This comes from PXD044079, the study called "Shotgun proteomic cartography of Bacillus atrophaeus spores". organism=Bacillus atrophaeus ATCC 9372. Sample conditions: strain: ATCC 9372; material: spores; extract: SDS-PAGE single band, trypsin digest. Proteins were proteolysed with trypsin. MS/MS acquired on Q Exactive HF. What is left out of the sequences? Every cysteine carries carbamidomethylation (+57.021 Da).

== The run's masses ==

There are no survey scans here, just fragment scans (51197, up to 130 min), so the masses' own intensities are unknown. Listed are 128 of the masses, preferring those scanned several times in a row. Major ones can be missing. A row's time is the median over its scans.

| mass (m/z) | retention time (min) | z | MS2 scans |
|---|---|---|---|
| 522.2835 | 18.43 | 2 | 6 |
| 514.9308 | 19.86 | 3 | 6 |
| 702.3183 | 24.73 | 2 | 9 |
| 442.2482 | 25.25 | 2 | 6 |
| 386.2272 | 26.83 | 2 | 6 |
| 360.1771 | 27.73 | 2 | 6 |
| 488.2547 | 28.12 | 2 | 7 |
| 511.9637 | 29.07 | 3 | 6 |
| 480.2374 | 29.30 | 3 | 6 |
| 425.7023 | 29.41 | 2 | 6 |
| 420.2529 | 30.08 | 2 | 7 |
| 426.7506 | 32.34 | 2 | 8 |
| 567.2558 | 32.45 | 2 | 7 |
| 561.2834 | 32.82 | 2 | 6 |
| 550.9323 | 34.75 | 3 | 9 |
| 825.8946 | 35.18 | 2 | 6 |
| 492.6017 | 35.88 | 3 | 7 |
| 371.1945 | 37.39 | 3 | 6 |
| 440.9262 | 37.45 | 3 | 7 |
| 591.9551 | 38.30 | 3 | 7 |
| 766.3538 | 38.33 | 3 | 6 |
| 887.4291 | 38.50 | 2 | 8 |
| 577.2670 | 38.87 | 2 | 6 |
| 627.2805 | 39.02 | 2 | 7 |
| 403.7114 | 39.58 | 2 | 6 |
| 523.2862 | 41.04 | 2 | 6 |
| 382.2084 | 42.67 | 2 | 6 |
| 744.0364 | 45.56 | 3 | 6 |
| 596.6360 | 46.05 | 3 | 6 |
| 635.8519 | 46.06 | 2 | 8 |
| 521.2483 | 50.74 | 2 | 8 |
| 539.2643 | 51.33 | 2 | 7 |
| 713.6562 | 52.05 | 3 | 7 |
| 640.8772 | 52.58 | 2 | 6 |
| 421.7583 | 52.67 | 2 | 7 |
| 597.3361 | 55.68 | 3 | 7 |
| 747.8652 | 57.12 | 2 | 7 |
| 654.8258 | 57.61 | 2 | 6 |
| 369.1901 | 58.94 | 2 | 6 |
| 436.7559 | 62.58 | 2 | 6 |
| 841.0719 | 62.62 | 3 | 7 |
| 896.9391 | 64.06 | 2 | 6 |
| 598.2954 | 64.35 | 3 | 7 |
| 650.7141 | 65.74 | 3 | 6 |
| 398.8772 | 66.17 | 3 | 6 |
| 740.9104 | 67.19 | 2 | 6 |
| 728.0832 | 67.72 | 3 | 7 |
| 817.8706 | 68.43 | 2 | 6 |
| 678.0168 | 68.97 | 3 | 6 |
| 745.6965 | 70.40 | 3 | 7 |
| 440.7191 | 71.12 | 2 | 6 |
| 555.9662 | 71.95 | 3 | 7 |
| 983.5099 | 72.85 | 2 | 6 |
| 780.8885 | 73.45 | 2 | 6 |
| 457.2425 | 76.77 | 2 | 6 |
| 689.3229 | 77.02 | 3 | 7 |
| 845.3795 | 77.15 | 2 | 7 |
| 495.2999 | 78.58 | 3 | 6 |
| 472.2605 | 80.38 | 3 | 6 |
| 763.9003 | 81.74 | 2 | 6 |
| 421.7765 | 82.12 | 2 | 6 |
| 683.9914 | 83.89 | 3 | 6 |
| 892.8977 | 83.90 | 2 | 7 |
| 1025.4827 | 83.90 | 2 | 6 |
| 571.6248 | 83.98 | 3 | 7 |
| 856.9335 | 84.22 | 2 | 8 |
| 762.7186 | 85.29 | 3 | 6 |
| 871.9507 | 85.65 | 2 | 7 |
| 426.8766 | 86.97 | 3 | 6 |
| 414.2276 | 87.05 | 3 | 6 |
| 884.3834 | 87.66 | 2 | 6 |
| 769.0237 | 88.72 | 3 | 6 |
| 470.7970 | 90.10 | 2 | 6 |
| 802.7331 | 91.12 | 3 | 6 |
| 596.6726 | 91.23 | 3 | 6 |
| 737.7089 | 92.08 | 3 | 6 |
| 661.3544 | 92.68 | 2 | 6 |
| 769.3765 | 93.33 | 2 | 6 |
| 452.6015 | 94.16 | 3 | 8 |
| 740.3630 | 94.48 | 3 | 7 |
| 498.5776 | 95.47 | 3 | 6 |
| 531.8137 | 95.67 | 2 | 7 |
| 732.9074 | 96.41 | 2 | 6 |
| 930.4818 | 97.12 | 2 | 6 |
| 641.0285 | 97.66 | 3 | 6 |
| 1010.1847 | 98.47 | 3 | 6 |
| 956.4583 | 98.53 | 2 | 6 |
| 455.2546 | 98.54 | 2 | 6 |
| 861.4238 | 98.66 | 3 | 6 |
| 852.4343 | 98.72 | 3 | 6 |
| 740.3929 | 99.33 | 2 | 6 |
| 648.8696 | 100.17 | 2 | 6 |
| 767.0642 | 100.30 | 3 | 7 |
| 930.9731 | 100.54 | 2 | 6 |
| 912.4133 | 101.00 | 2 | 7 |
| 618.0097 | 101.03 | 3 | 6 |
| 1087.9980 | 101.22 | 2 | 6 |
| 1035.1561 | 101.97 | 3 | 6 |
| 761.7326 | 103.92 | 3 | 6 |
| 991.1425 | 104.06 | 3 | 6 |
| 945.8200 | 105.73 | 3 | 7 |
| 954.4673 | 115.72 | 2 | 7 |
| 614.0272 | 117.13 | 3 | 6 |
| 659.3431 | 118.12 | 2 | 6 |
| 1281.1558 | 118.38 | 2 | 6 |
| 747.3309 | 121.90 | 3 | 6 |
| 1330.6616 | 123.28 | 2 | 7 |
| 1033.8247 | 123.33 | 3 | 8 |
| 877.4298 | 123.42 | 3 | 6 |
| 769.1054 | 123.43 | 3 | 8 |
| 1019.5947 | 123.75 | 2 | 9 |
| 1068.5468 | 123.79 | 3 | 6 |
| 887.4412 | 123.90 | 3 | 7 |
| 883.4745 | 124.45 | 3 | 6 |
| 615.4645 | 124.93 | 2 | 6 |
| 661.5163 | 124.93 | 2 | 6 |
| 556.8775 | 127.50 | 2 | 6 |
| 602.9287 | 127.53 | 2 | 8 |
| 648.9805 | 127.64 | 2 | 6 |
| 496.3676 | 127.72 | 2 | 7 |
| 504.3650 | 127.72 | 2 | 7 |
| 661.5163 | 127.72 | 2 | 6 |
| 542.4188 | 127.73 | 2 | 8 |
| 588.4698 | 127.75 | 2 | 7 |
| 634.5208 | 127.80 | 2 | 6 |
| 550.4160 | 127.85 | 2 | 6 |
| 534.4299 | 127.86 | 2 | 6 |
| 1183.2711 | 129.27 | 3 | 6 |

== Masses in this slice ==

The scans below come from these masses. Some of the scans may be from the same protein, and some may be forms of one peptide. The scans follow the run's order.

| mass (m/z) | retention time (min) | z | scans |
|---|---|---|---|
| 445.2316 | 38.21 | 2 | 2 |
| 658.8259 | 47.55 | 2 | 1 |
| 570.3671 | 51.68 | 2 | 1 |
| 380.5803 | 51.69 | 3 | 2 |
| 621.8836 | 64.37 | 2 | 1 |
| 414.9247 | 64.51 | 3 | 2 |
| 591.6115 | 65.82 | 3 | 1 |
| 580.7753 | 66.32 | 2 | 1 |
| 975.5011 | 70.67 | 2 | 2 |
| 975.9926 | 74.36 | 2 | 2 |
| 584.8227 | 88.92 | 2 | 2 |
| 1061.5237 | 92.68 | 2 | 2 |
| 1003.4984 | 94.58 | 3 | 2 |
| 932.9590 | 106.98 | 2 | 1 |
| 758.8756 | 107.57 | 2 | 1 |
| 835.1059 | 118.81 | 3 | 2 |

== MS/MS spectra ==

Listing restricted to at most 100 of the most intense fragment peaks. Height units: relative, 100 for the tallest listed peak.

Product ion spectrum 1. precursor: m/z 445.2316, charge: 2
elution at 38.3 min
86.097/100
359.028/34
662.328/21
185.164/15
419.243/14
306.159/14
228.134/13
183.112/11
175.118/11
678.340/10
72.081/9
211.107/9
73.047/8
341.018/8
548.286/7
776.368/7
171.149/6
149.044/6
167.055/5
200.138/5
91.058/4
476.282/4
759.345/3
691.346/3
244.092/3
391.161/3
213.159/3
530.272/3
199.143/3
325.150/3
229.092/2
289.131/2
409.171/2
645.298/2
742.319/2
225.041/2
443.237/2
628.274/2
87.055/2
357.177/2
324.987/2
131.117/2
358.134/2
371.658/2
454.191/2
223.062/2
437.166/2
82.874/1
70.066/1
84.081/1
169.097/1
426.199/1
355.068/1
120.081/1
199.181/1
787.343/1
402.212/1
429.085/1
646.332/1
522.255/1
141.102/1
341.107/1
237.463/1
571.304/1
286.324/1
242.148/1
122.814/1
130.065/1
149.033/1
Proposed sequence: LNNEIMR (prob. 99%)
Source protein: Hydrolase (BATR1942_03085, A0ABN3Z6U3)
Assignments:
ion	m/z
L/I immonium	86.097
y5	662.328
y3	419.243
y2	306.159
b2	228.134
y1	175.118
b2-NH3	211.107
y4	548.286
y6	776.368
a2	200.138
y6-NH3	759.345
NE internal	244.092
y4-H2O	530.272
b3-NH3	325.150
NN internal	229.092
y2-NH3	289.131
y5-NH3	645.298
N immonium	87.055
NEI internal	357.177
NNE internal	358.134
b4-NH3	454.191

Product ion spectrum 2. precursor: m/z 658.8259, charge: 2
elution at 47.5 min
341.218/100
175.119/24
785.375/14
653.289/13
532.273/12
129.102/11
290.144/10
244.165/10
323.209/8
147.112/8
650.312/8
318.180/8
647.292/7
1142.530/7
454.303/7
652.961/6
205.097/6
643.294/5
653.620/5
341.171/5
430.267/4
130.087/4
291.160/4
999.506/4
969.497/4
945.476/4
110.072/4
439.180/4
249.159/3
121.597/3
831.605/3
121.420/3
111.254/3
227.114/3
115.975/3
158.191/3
Proposed sequence: RDEAVVDIEDR (prob. 90%)
Source protein: D-alanine aminotransferase (BATR1942_02460, A0ABN3Z7J8)
Assignments:
ion	m/z
y1	175.119
b7	785.375
y4	532.273
y2	290.144
precursor-NH3(2+)	650.312
y5	647.292
b10	1142.530

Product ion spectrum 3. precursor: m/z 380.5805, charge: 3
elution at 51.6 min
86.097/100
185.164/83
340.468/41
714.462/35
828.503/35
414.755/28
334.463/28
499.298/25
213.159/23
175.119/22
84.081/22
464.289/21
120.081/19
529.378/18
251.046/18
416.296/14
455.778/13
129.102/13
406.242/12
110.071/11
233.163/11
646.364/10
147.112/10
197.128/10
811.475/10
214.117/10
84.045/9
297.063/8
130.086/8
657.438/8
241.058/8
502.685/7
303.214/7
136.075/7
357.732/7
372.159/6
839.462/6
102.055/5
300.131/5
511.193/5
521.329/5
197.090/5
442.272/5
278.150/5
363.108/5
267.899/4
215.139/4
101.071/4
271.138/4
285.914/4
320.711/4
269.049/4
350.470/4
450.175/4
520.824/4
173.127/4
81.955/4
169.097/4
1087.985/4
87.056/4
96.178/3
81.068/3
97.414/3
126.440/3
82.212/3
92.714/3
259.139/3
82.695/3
Proposed sequence: VLVNGQLLKR (prob. 99%)
Source protein: D-alanine aminotransferase (BATR1942_02460, A0ABN3Z7J8)
Assignments:
ion	m/z
L/I immonium	86.097
a2	185.164
y6	714.462
y7	828.503
y7(2+)	414.755
b2	213.159
y1	175.119
K-NH3 immonium	84.081
y8(2+)	464.289
y4	529.378
y3	416.296
y8-NH3(2+)	455.778
y7-NH3(2+)	406.242
y7-NH3	811.475
VN internal	214.117
Q-NH3 immonium	84.045
y5	657.438
y2	303.214
y6(2+)	357.732
NGQ internal	300.131
y9(2+) 13C	521.329
Q immonium	101.071
VNG internal	271.138
y5-NH3(2+)	320.711
y9(2+)	520.824
N immonium	87.056

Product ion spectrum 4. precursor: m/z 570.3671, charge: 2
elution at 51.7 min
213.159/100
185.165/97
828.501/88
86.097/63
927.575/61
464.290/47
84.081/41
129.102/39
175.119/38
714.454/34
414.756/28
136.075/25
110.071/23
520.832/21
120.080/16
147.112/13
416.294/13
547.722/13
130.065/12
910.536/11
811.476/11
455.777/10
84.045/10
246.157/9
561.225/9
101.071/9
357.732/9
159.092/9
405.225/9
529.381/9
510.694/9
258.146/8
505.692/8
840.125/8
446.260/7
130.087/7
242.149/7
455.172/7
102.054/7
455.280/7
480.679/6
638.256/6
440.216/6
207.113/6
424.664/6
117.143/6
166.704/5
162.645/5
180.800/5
Same neutral mass as scan 3, in a different charge state and at about the same time. Recurring here: scan 3's y3, y4, y6, y6(2+), y7, y7(2+), y8(2+) and y9(2+).
Proposed sequence: VLVNGQLLKR (prob. 99%)
Source protein: D-alanine aminotransferase (BATR1942_02460, A0ABN3Z7J8)
Assignments:
ion	m/z
b2	213.159
a2	185.165
y7	828.501
L/I immonium	86.097
y8	927.575
y8(2+)	464.290
K-NH3 immonium	84.081
y1	175.119
y6	714.454
y7(2+)	414.756
y9(2+)	520.832
y3	416.294
y7-NH3	811.476
y8-NH3(2+)	455.777
Q-NH3 immonium	84.045
Q immonium	101.071
y6(2+)	357.732
y4	529.381
QL internal	242.149

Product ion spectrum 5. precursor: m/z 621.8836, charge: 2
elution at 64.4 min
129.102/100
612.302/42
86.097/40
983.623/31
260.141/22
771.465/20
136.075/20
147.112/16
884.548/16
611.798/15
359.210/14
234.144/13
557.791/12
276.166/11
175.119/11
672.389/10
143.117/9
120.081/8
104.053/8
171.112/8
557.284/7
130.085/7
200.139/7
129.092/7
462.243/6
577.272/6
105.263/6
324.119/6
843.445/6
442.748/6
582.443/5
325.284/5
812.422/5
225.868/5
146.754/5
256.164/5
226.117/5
Proposed sequence: MKVLVNGQLLK (prob. 90%)
Source protein: D-alanine aminotransferase (BATR1942_02460, A0ABN3Z7J8)
Assignments:
ion	m/z
y1-H2O	129.102
L/I immonium	86.097
y9	983.623
b2	260.141
y7	771.465
y1	147.112
y8	884.548
b3	359.210
y6	672.389
M immonium	104.053
y1-NH3	130.085

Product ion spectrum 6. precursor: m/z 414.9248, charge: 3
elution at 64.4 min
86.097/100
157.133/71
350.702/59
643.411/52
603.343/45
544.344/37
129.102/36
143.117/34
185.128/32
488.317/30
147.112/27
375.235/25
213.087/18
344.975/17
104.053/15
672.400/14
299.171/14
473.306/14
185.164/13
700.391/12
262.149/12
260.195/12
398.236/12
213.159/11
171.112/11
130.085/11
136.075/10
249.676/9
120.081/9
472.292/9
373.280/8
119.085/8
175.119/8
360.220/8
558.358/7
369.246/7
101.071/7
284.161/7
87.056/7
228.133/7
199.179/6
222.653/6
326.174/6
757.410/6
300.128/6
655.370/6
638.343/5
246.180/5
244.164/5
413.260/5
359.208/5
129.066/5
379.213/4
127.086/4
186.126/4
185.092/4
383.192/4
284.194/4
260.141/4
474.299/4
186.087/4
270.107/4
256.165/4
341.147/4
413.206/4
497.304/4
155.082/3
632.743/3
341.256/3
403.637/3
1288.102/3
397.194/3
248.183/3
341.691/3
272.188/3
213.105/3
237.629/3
Same neutral mass as scan 5, at another charge and at about the same time. Recurring here: that scan's b2, b3, y1 and y6.
Proposed sequence: MKVLVNGQLLK (prob. 99%)
Source protein: D-alanine aminotransferase (BATR1942_02460, A0ABN3Z7J8)
Assignments:
ion	m/z
L/I immonium	86.097
y1-H2O	129.102
y1	147.112
M immonium	104.053
y6	672.400
GQL internal	299.171
y2	260.195
y1-NH3	130.085
b4	472.292
y3	373.280
y5	558.358
Q immonium	101.071
N immonium	87.056
NGQ internal	300.128
y6-NH3	655.370
b3	359.208
b2	260.141
KVL internal	341.256

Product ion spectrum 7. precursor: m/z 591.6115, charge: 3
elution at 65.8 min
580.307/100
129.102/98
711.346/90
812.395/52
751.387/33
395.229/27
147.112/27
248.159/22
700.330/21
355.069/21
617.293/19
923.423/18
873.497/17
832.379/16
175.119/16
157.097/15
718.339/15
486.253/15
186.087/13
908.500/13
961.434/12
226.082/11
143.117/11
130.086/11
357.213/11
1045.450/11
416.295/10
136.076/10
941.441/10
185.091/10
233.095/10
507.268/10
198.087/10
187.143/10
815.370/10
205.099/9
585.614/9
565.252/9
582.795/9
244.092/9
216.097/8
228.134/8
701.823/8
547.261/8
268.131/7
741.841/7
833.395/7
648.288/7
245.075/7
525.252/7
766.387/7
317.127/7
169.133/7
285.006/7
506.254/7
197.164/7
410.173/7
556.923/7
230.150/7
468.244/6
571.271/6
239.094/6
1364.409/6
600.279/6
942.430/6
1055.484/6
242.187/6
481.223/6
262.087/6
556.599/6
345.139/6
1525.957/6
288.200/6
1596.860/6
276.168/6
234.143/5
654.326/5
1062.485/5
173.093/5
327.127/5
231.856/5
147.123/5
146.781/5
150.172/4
Proposed sequence: KIDEMTNETMGQFTK (prob. 99%)
Source protein: Nucleoid-associated protein BATR1942_18710 (BATR1942_18710, A0ABM5M394)
Assignments:
ion	m/z
y5	580.307
y1-H2O	129.102
y6	711.346
y7	812.395
y3	395.229
y1	147.112
y2	248.159
b6-H2O	700.330
b5	617.293
y8-H2O	923.423
b7	832.379
b6	718.339
b4	486.253
GQ internal	186.087
b8	961.434
NE-H2O internal	226.082
y1-NH3	130.086
b3	357.213
b9-NH3	1045.450
y8	941.441
MT internal	233.095
TN-H2O internal	198.087
b7-NH3	815.370
MT-CO internal	205.099
precursor-H2O(3+)	585.614
NE internal	244.092
TN internal	216.097
DE internal	245.075
MGQ internal	317.127
y4-NH3	506.254
y2-H2O	230.150
b4-H2O	468.244
b5-NH3	600.279
y9	1055.484
b2	242.187
b8(2+)	481.223
TNE internal	345.139
b9	1062.485
TNE-H2O internal	327.127

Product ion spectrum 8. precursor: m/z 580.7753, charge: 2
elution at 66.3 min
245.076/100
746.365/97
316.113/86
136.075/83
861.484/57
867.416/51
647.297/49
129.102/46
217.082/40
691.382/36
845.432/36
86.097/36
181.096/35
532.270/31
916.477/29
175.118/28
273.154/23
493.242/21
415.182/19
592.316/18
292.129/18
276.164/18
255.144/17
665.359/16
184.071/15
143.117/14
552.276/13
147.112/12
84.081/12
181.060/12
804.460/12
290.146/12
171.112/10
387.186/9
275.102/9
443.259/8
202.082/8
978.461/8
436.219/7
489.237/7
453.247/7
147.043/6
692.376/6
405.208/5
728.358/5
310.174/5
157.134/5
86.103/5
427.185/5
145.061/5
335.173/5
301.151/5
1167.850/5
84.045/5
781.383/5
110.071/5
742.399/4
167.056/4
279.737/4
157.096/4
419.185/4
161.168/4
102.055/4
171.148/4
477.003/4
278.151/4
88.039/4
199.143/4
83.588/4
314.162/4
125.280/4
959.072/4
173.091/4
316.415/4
Relative to scan 2, this peptide measures about 156.10 Da lighter. Recurring here: scan 2's y1, y2, y4 and y5.
Proposed sequence: DEAVVDIEDR (prob. 99%)
Source protein: D-alanine aminotransferase (BATR1942_02460, A0ABN3Z7J8)
Assignments:
ion	m/z
b2	245.076
y6	746.365
b3	316.113
y5	647.297
a2	217.082
y7	845.432
L/I immonium	86.097
y4	532.270
y8	916.477
y1	175.118
b4	415.182
AV-CO internal	143.117
y2	290.146
AV internal	171.112
a4	387.186
y6-H2O	728.358
E-H2O immonium	84.045
y3	419.185
E immonium	102.055
VV-CO internal	171.148
a1	88.039
VV internal	199.143
Probable co-eluting peptide: GSGVGIVVGTGMK, 2+, precursor 581.32. Ions: b2 145.061, y1 147.112, b3 202.082, y2 278.151, b4 301.151, y3 335.173, y4 436.219, y5 493.242, y7 691.382, y8 804.460, y9 861.484

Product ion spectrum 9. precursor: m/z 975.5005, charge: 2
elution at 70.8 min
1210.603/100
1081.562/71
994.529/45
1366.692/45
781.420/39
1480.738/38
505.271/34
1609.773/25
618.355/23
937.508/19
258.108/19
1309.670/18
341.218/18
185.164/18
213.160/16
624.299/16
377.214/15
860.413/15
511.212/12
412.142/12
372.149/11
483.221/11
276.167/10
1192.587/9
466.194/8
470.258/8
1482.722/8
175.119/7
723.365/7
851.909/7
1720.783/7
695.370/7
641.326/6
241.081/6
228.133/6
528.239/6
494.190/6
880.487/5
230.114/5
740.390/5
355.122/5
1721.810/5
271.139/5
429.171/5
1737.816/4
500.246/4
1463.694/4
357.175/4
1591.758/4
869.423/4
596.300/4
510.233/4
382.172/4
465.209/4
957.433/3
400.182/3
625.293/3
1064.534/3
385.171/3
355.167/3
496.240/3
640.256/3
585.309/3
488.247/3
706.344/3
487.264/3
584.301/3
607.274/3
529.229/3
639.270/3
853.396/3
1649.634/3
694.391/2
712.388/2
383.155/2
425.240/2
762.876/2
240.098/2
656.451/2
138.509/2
Proposed sequence: LVQENGVESGGVYIQTTR (prob. 99%)
Source protein: D-alanine aminotransferase (BATR1942_02460, A0ABN3Z7J8)
Assignments:
ion	m/z
y11	1210.603
y10	1081.562
y9	994.529
y13	1366.692
y6	781.420
y14	1480.738
y4	505.271
y15	1609.773
y5	618.355
y8	937.508
QE internal	258.108
y12	1309.670
b3	341.218
a2	185.164
b2	213.160
b6-NH3	624.299
y3	377.214
y16-H2O(2+)	860.413
QEN internal	372.149
y2	276.167
y11-H2O	1192.587
b4	470.258
y1	175.119
b7-NH3	723.365
b6	641.326
VQ internal	228.133
y7	880.487
QT internal	230.114
b7	740.390
NGV internal	271.139
QENG internal	429.171
y16	1737.816
y14-NH3	1463.694
VQE internal	357.175
y15-H2O	1591.758
b8	869.423
ENGV internal	400.182
y10-NH3	1064.534
y4-NH3	488.247
y4-H2O	487.264
b5	584.301
QE-H2O internal	240.098

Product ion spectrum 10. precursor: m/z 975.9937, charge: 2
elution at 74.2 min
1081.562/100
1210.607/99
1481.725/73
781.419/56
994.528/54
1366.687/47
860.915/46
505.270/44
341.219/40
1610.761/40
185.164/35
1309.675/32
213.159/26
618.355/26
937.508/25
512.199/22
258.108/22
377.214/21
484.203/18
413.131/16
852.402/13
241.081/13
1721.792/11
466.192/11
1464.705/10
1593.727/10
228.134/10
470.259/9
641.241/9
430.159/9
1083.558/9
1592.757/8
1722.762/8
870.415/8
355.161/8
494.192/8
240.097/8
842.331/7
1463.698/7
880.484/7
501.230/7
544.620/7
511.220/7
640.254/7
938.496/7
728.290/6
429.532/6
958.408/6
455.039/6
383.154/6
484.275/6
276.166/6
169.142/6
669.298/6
Compared with scan 9, this peptide measures about 0.99 Da heavier. The peaks in common include scan 9's y6, y7, y8, y9, y10, y11, y12 and y13. Shifted by that mass: scan 9's b8 to 870.415, y14 to 1481.725, y15 to 1610.761.
Proposed sequence: LVQEN[Deamidated]GVESGGVYIQTTR (prob. 99%)
Source protein: D-alanine aminotransferase (BATR1942_02460, A0ABN3Z7J8)
Assignments:
ion	m/z
y10	1081.562
y11	1210.607
y14	1481.725
y6	781.419
y9	994.528
y13	1366.687
y16-H2O(2+)	860.915
y4	505.270
b3	341.219
y15	1610.761
a2	185.164
y12	1309.675
b2	213.159
y5	618.355
y8	937.508
QE internal	258.108
y3	377.214
b8-H2O	852.402
y16-NH3	1721.792
y14-NH3	1464.705
y15-NH3	1593.727
VQ internal	228.134
b4	470.259
QEN[Deamidated]G internal	430.159
y15-H2O	1592.757
b8	870.415
QE-H2O internal	240.097
y14-H2O	1463.698
y7	880.484
y2	276.166

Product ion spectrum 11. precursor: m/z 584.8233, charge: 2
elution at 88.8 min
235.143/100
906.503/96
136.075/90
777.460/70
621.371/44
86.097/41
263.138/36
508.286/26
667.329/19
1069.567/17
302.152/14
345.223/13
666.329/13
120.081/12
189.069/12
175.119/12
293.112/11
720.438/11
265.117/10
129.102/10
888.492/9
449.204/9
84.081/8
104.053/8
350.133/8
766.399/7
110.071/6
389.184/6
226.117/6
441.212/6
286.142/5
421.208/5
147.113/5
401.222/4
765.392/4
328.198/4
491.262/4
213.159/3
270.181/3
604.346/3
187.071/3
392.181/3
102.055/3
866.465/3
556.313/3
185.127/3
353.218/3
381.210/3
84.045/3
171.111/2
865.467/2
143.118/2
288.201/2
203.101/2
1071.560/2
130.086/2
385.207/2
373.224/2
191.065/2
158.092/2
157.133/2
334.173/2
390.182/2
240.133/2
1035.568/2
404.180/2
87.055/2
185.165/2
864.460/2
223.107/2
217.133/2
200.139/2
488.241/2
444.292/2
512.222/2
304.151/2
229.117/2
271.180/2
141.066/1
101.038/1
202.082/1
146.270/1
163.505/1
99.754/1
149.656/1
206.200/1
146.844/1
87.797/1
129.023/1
Proposed sequence: VYEGVLYGLR (prob. 99%)
Source protein: D-alanine aminotransferase (BATR1942_02460, A0ABN3Z7J8)
Assignments:
ion	m/z
a2	235.143
y8	906.503
Y immonium	136.075
y7	777.460
y5	621.371
L/I immonium	86.097
b2	263.138
y4	508.286
y9	1069.567
y3	345.223
y1	175.119
YE internal	293.112
y6	720.438
YE-CO internal	265.117
y8-H2O	888.492
b4	449.204
YEG internal	350.133
EGV internal	286.142
a4	421.208
y3-NH3	328.198
y4-NH3	491.262
VL internal	213.159
GVL internal	270.181
y5-NH3	604.346
EG internal	187.071
b3	392.181
E immonium	102.055
E-H2O immonium	84.045
GL internal	171.111
GL-CO internal	143.118
y2	288.201
y1-NH3	158.092
LYG internal	334.173
VL-CO internal	185.165

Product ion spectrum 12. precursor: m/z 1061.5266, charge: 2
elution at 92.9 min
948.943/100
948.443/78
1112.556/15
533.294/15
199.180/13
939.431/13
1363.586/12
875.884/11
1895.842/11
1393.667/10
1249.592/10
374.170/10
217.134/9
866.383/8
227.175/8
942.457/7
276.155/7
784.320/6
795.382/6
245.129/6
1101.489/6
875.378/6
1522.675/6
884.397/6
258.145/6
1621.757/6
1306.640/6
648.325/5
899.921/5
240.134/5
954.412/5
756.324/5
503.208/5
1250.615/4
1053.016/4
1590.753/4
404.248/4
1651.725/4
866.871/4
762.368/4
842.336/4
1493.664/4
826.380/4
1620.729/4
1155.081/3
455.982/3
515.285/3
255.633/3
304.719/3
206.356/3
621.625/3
Proposed sequence: LIPFEESGHGLFFDEKEK (prob. 99%)
Source protein: Hydrolase (BATR1942_03085, A0ABN3Z6U3)
Assignments:
ion	m/z
y16(2+) 13C	948.943
y16(2+)	948.443
y9	1112.556
y4	533.294
a2	199.180
y16-H2O(2+)	939.431
y12	1393.667
PFE internal	374.170
PF-CO internal	217.134
b2	227.175
y7	942.457
y2	276.155
y6	795.382
PF internal	245.129
y2-H2O	258.145
y11	1306.640
y5	648.325
y15(2+)	899.921
precursor-NH3(2+)	1053.016
y3	404.248
y14(2+)	826.380
y4-H2O	515.285

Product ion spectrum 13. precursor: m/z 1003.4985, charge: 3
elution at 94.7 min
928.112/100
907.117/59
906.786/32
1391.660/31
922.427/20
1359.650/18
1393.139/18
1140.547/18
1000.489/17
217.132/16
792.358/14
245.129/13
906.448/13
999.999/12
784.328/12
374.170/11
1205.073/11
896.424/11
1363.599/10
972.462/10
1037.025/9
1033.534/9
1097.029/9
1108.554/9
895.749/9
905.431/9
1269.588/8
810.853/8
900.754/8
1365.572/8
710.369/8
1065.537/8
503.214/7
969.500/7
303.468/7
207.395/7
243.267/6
Proposed sequence: LIPFEESGHGLFFDEKEKLNNEIM[Oxidation]R (prob. 90%)
Source protein: Hydrolase (BATR1942_03085, A0ABN3Z6U3)
Assignments:
ion	m/z
y23(2+)	1391.660
y23-CH4SO(2+)	1359.650
y19(2+)	1140.547
y6	792.358
y16(2+)	999.999
PFE internal	374.170
y20(2+)	1205.073
y8	1033.534
y18(2+)	1097.029
y19-CH4SO(2+)	1108.554
y22(3+)	895.749
y21(2+)	1269.588

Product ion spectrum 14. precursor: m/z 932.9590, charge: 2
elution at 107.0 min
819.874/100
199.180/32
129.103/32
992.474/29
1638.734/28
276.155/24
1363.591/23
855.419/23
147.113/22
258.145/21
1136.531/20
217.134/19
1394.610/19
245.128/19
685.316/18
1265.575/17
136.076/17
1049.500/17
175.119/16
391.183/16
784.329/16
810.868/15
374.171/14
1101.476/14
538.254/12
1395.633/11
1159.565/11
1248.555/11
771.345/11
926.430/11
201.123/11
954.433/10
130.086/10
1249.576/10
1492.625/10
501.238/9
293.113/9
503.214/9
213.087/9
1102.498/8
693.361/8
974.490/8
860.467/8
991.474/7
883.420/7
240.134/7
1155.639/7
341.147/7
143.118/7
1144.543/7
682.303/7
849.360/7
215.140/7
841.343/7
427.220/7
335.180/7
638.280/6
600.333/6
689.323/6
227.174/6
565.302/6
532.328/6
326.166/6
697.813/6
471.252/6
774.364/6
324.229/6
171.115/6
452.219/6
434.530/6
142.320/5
Compared with scan 12, this peptide measures about 257.14 Da lighter. Recurring here: scan 12's b2 and y2. Shifted by that mass: scan 12's y3 to 147.113 (y1 here), y5 to 391.183 (y3 here), y6 to 538.254 (y4 here), y7 to 685.316 (y5 here), y9 to 855.419 (y7 here).
Proposed sequence: LIPFEESGHGLFFDEK (prob. 99%)
Source protein: Hydrolase (BATR1942_03085, A0ABN3Z6U3)
Assignments:
ion	m/z
y14(2+)	819.874
a2	199.180
y1-H2O	129.103
y8	992.474
y14	1638.734
y2	276.155
y7	855.419
y1	147.113
y2-H2O	258.145
y10	1136.531
PF-CO internal	217.134
y12	1394.610
PF internal	245.128
y5	685.316
y11	1265.575
y9	1049.500
y3	391.183
y14-H2O(2+)	810.868
PFE internal	374.171
y4	538.254
y11-NH3	1248.555
y13(2+)	771.345
y1-NH3	130.086
PFEE internal	503.214
b5	600.333
b2	227.174
y12(2+)	697.813
b3	324.229

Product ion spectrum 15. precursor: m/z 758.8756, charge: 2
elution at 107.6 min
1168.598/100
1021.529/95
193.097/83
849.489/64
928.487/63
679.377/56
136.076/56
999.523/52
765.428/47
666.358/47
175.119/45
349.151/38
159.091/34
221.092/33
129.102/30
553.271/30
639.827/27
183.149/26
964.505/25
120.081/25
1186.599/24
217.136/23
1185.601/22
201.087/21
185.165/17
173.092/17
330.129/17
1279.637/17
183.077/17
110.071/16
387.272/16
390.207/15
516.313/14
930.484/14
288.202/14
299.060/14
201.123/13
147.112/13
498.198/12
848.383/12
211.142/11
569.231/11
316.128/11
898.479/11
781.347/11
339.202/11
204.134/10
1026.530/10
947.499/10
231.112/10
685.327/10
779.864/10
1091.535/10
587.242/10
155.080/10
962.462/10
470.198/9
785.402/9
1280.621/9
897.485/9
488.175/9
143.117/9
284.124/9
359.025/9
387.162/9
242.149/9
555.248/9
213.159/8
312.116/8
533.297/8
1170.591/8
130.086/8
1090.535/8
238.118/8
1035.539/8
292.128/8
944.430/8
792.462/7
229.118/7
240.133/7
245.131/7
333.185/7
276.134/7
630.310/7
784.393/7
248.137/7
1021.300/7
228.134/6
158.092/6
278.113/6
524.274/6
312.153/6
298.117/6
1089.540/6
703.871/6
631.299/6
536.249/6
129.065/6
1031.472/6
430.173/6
Proposed sequence: GYQFGDGIYEVIR (prob. 99%)
Source protein: D-alanine aminotransferase (BATR1942_02460, A0ABN3Z7J8)
Assignments:
ion	m/z
y10	1168.598
y9	1021.529
a2	193.097
y7	849.489
y5	679.377
Y immonium	136.076
y1	175.119
b3	349.151
b2	221.092
y11-H2O(2+)	639.827
y8	964.505
F immonium	120.081
VI-CO internal	185.165
y11-NH3	1279.637
y3	387.272
y4	516.313
y2	288.202
EV-CO internal	201.123
VI internal	213.159
YQ internal	292.128
y6	792.462
EV internal	229.118
QF internal	276.134
QF-CO internal	248.137
y1-NH3	158.092
Probable co-eluting peptide: EAEWAYVIYGSAR, 2+, precursor 757.87. Ions: b2 201.087, b3 330.129, y3 333.185, y4 390.207, y5 553.271, b5 587.242, y6 666.358, y7 765.428, y8 928.487, b8 962.462, y9 999.523, y10 1185.601

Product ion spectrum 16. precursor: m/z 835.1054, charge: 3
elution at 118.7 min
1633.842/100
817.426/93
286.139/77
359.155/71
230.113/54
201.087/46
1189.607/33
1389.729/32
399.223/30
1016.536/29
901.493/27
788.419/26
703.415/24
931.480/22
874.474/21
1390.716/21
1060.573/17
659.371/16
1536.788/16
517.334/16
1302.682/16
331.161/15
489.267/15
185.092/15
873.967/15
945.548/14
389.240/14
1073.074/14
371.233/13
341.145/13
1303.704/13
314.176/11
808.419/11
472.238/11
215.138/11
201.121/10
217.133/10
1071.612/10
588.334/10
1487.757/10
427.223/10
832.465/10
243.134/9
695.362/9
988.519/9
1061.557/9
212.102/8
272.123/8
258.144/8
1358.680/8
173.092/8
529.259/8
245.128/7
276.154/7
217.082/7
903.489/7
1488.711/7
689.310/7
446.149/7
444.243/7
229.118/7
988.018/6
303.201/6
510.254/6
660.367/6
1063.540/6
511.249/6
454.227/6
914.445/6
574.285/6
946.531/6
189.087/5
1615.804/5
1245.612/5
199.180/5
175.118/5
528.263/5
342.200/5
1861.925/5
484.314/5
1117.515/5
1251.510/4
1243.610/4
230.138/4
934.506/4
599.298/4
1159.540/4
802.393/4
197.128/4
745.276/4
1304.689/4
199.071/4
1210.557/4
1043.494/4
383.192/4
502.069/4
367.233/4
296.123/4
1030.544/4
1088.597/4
Proposed sequence: SAAEIGIDLPFSIEDLEWKLEK (prob. 99%)
Source protein: D-alanine aminotransferase (BATR1942_02460, A0ABN3Z7J8)
Assignments:
ion	m/z
y13	1633.842
y13(2+)	817.426
GID internal	286.139
b4	359.155
b3	230.113
AE internal	201.087
y9	1189.607
y11	1389.729
IGID internal	399.223
y17(2+)	1016.536
y5	703.415
y15(2+)	931.480
y14(2+) 13C	874.474
y8	1060.573
y12	1536.788
y4	517.334
y10	1302.682
a4	331.161
y14(2+)	873.967
y7	945.548
y3	389.240
y18(2+)	1073.074
y3-H2O	371.233
b4-H2O	341.145
y13-H2O(2+)	808.419
b5	472.238
EI-CO internal	215.138
SI internal	201.121
PF-CO internal	217.133
y6	832.465
EI internal	243.134
y11(2+)	695.362
y16(2+) 13C	988.519
b3-H2O	212.102
AAE internal	272.123
y2-H2O	258.144
AE-CO internal	173.092
b6	529.259
PF internal	245.128
y2	276.154
PFSIED internal	689.310
a5	444.243
ID internal	229.118
y16(2+)	988.018
b6-H2O	511.249
b5-H2O	454.227
PFSIE internal	574.285
IDL internal	342.200
y15	1861.925

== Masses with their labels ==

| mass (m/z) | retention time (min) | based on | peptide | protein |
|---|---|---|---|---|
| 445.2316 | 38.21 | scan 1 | LNNEIMR | Hydrolase (A0ABN3Z6U3) |
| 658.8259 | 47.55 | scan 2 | RDEAVVDIEDR | D-alanine aminotransferase (A0ABN3Z7J8) |
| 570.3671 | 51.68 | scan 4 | VLVNGQLLKR | D-alanine aminotransferase (A0ABN3Z7J8) |
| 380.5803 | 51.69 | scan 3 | VLVNGQLLKR | D-alanine aminotransferase (A0ABN3Z7J8) |
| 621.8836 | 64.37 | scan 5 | MKVLVNGQLLK | D-alanine aminotransferase (A0ABN3Z7J8) |
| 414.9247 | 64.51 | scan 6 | MKVLVNGQLLK | D-alanine aminotransferase (A0ABN3Z7J8) |
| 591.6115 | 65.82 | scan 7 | KIDEMTNETMGQFTK | Nucleoid-associated protein BATR1942_18710 (A0ABM5M394) |
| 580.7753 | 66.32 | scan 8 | DEAVVDIEDR | D-alanine aminotransferase (A0ABN3Z7J8) |
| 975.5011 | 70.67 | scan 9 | LVQENGVESGGVYIQTTR | D-alanine aminotransferase (A0ABN3Z7J8) |
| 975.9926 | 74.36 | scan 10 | LVQEN[Deamidated]GVESGGVYIQTTR | D-alanine aminotransferase (A0ABN3Z7J8) |
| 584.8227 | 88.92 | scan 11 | VYEGVLYGLR | D-alanine aminotransferase (A0ABN3Z7J8) |
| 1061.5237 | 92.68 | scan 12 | LIPFEESGHGLFFDEKEK | Hydrolase (A0ABN3Z6U3) |
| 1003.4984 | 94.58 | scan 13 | LIPFEESGHGLFFDEKEKLNNEIM[Oxidation]R | Hydrolase (A0ABN3Z6U3) |
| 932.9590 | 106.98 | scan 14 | LIPFEESGHGLFFDEK | Hydrolase (A0ABN3Z6U3) |
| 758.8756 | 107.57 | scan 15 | GYQFGDGIYEVIR | D-alanine aminotransferase (A0ABN3Z7J8) |
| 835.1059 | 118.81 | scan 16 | SAAEIGIDLPFSIEDLEWKLEK | D-alanine aminotransferase (A0ABN3Z7J8) |

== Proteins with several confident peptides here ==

- Scans 1, 12, 13 and 14: 4 peptides of Hydrolase (BATR1942_03085, A0ABN3Z6U3). These scans cover residues 240-264 of its 267 residues.
- Scans 2, 3, 4, 5, 6, 8, 9, 10, 11, 15 and 16: 8 peptides of D-alanine aminotransferase (BATR1942_02460, A0ABN3Z7J8). These scans cover residues 1-45 and 54-93 of its 284 residues.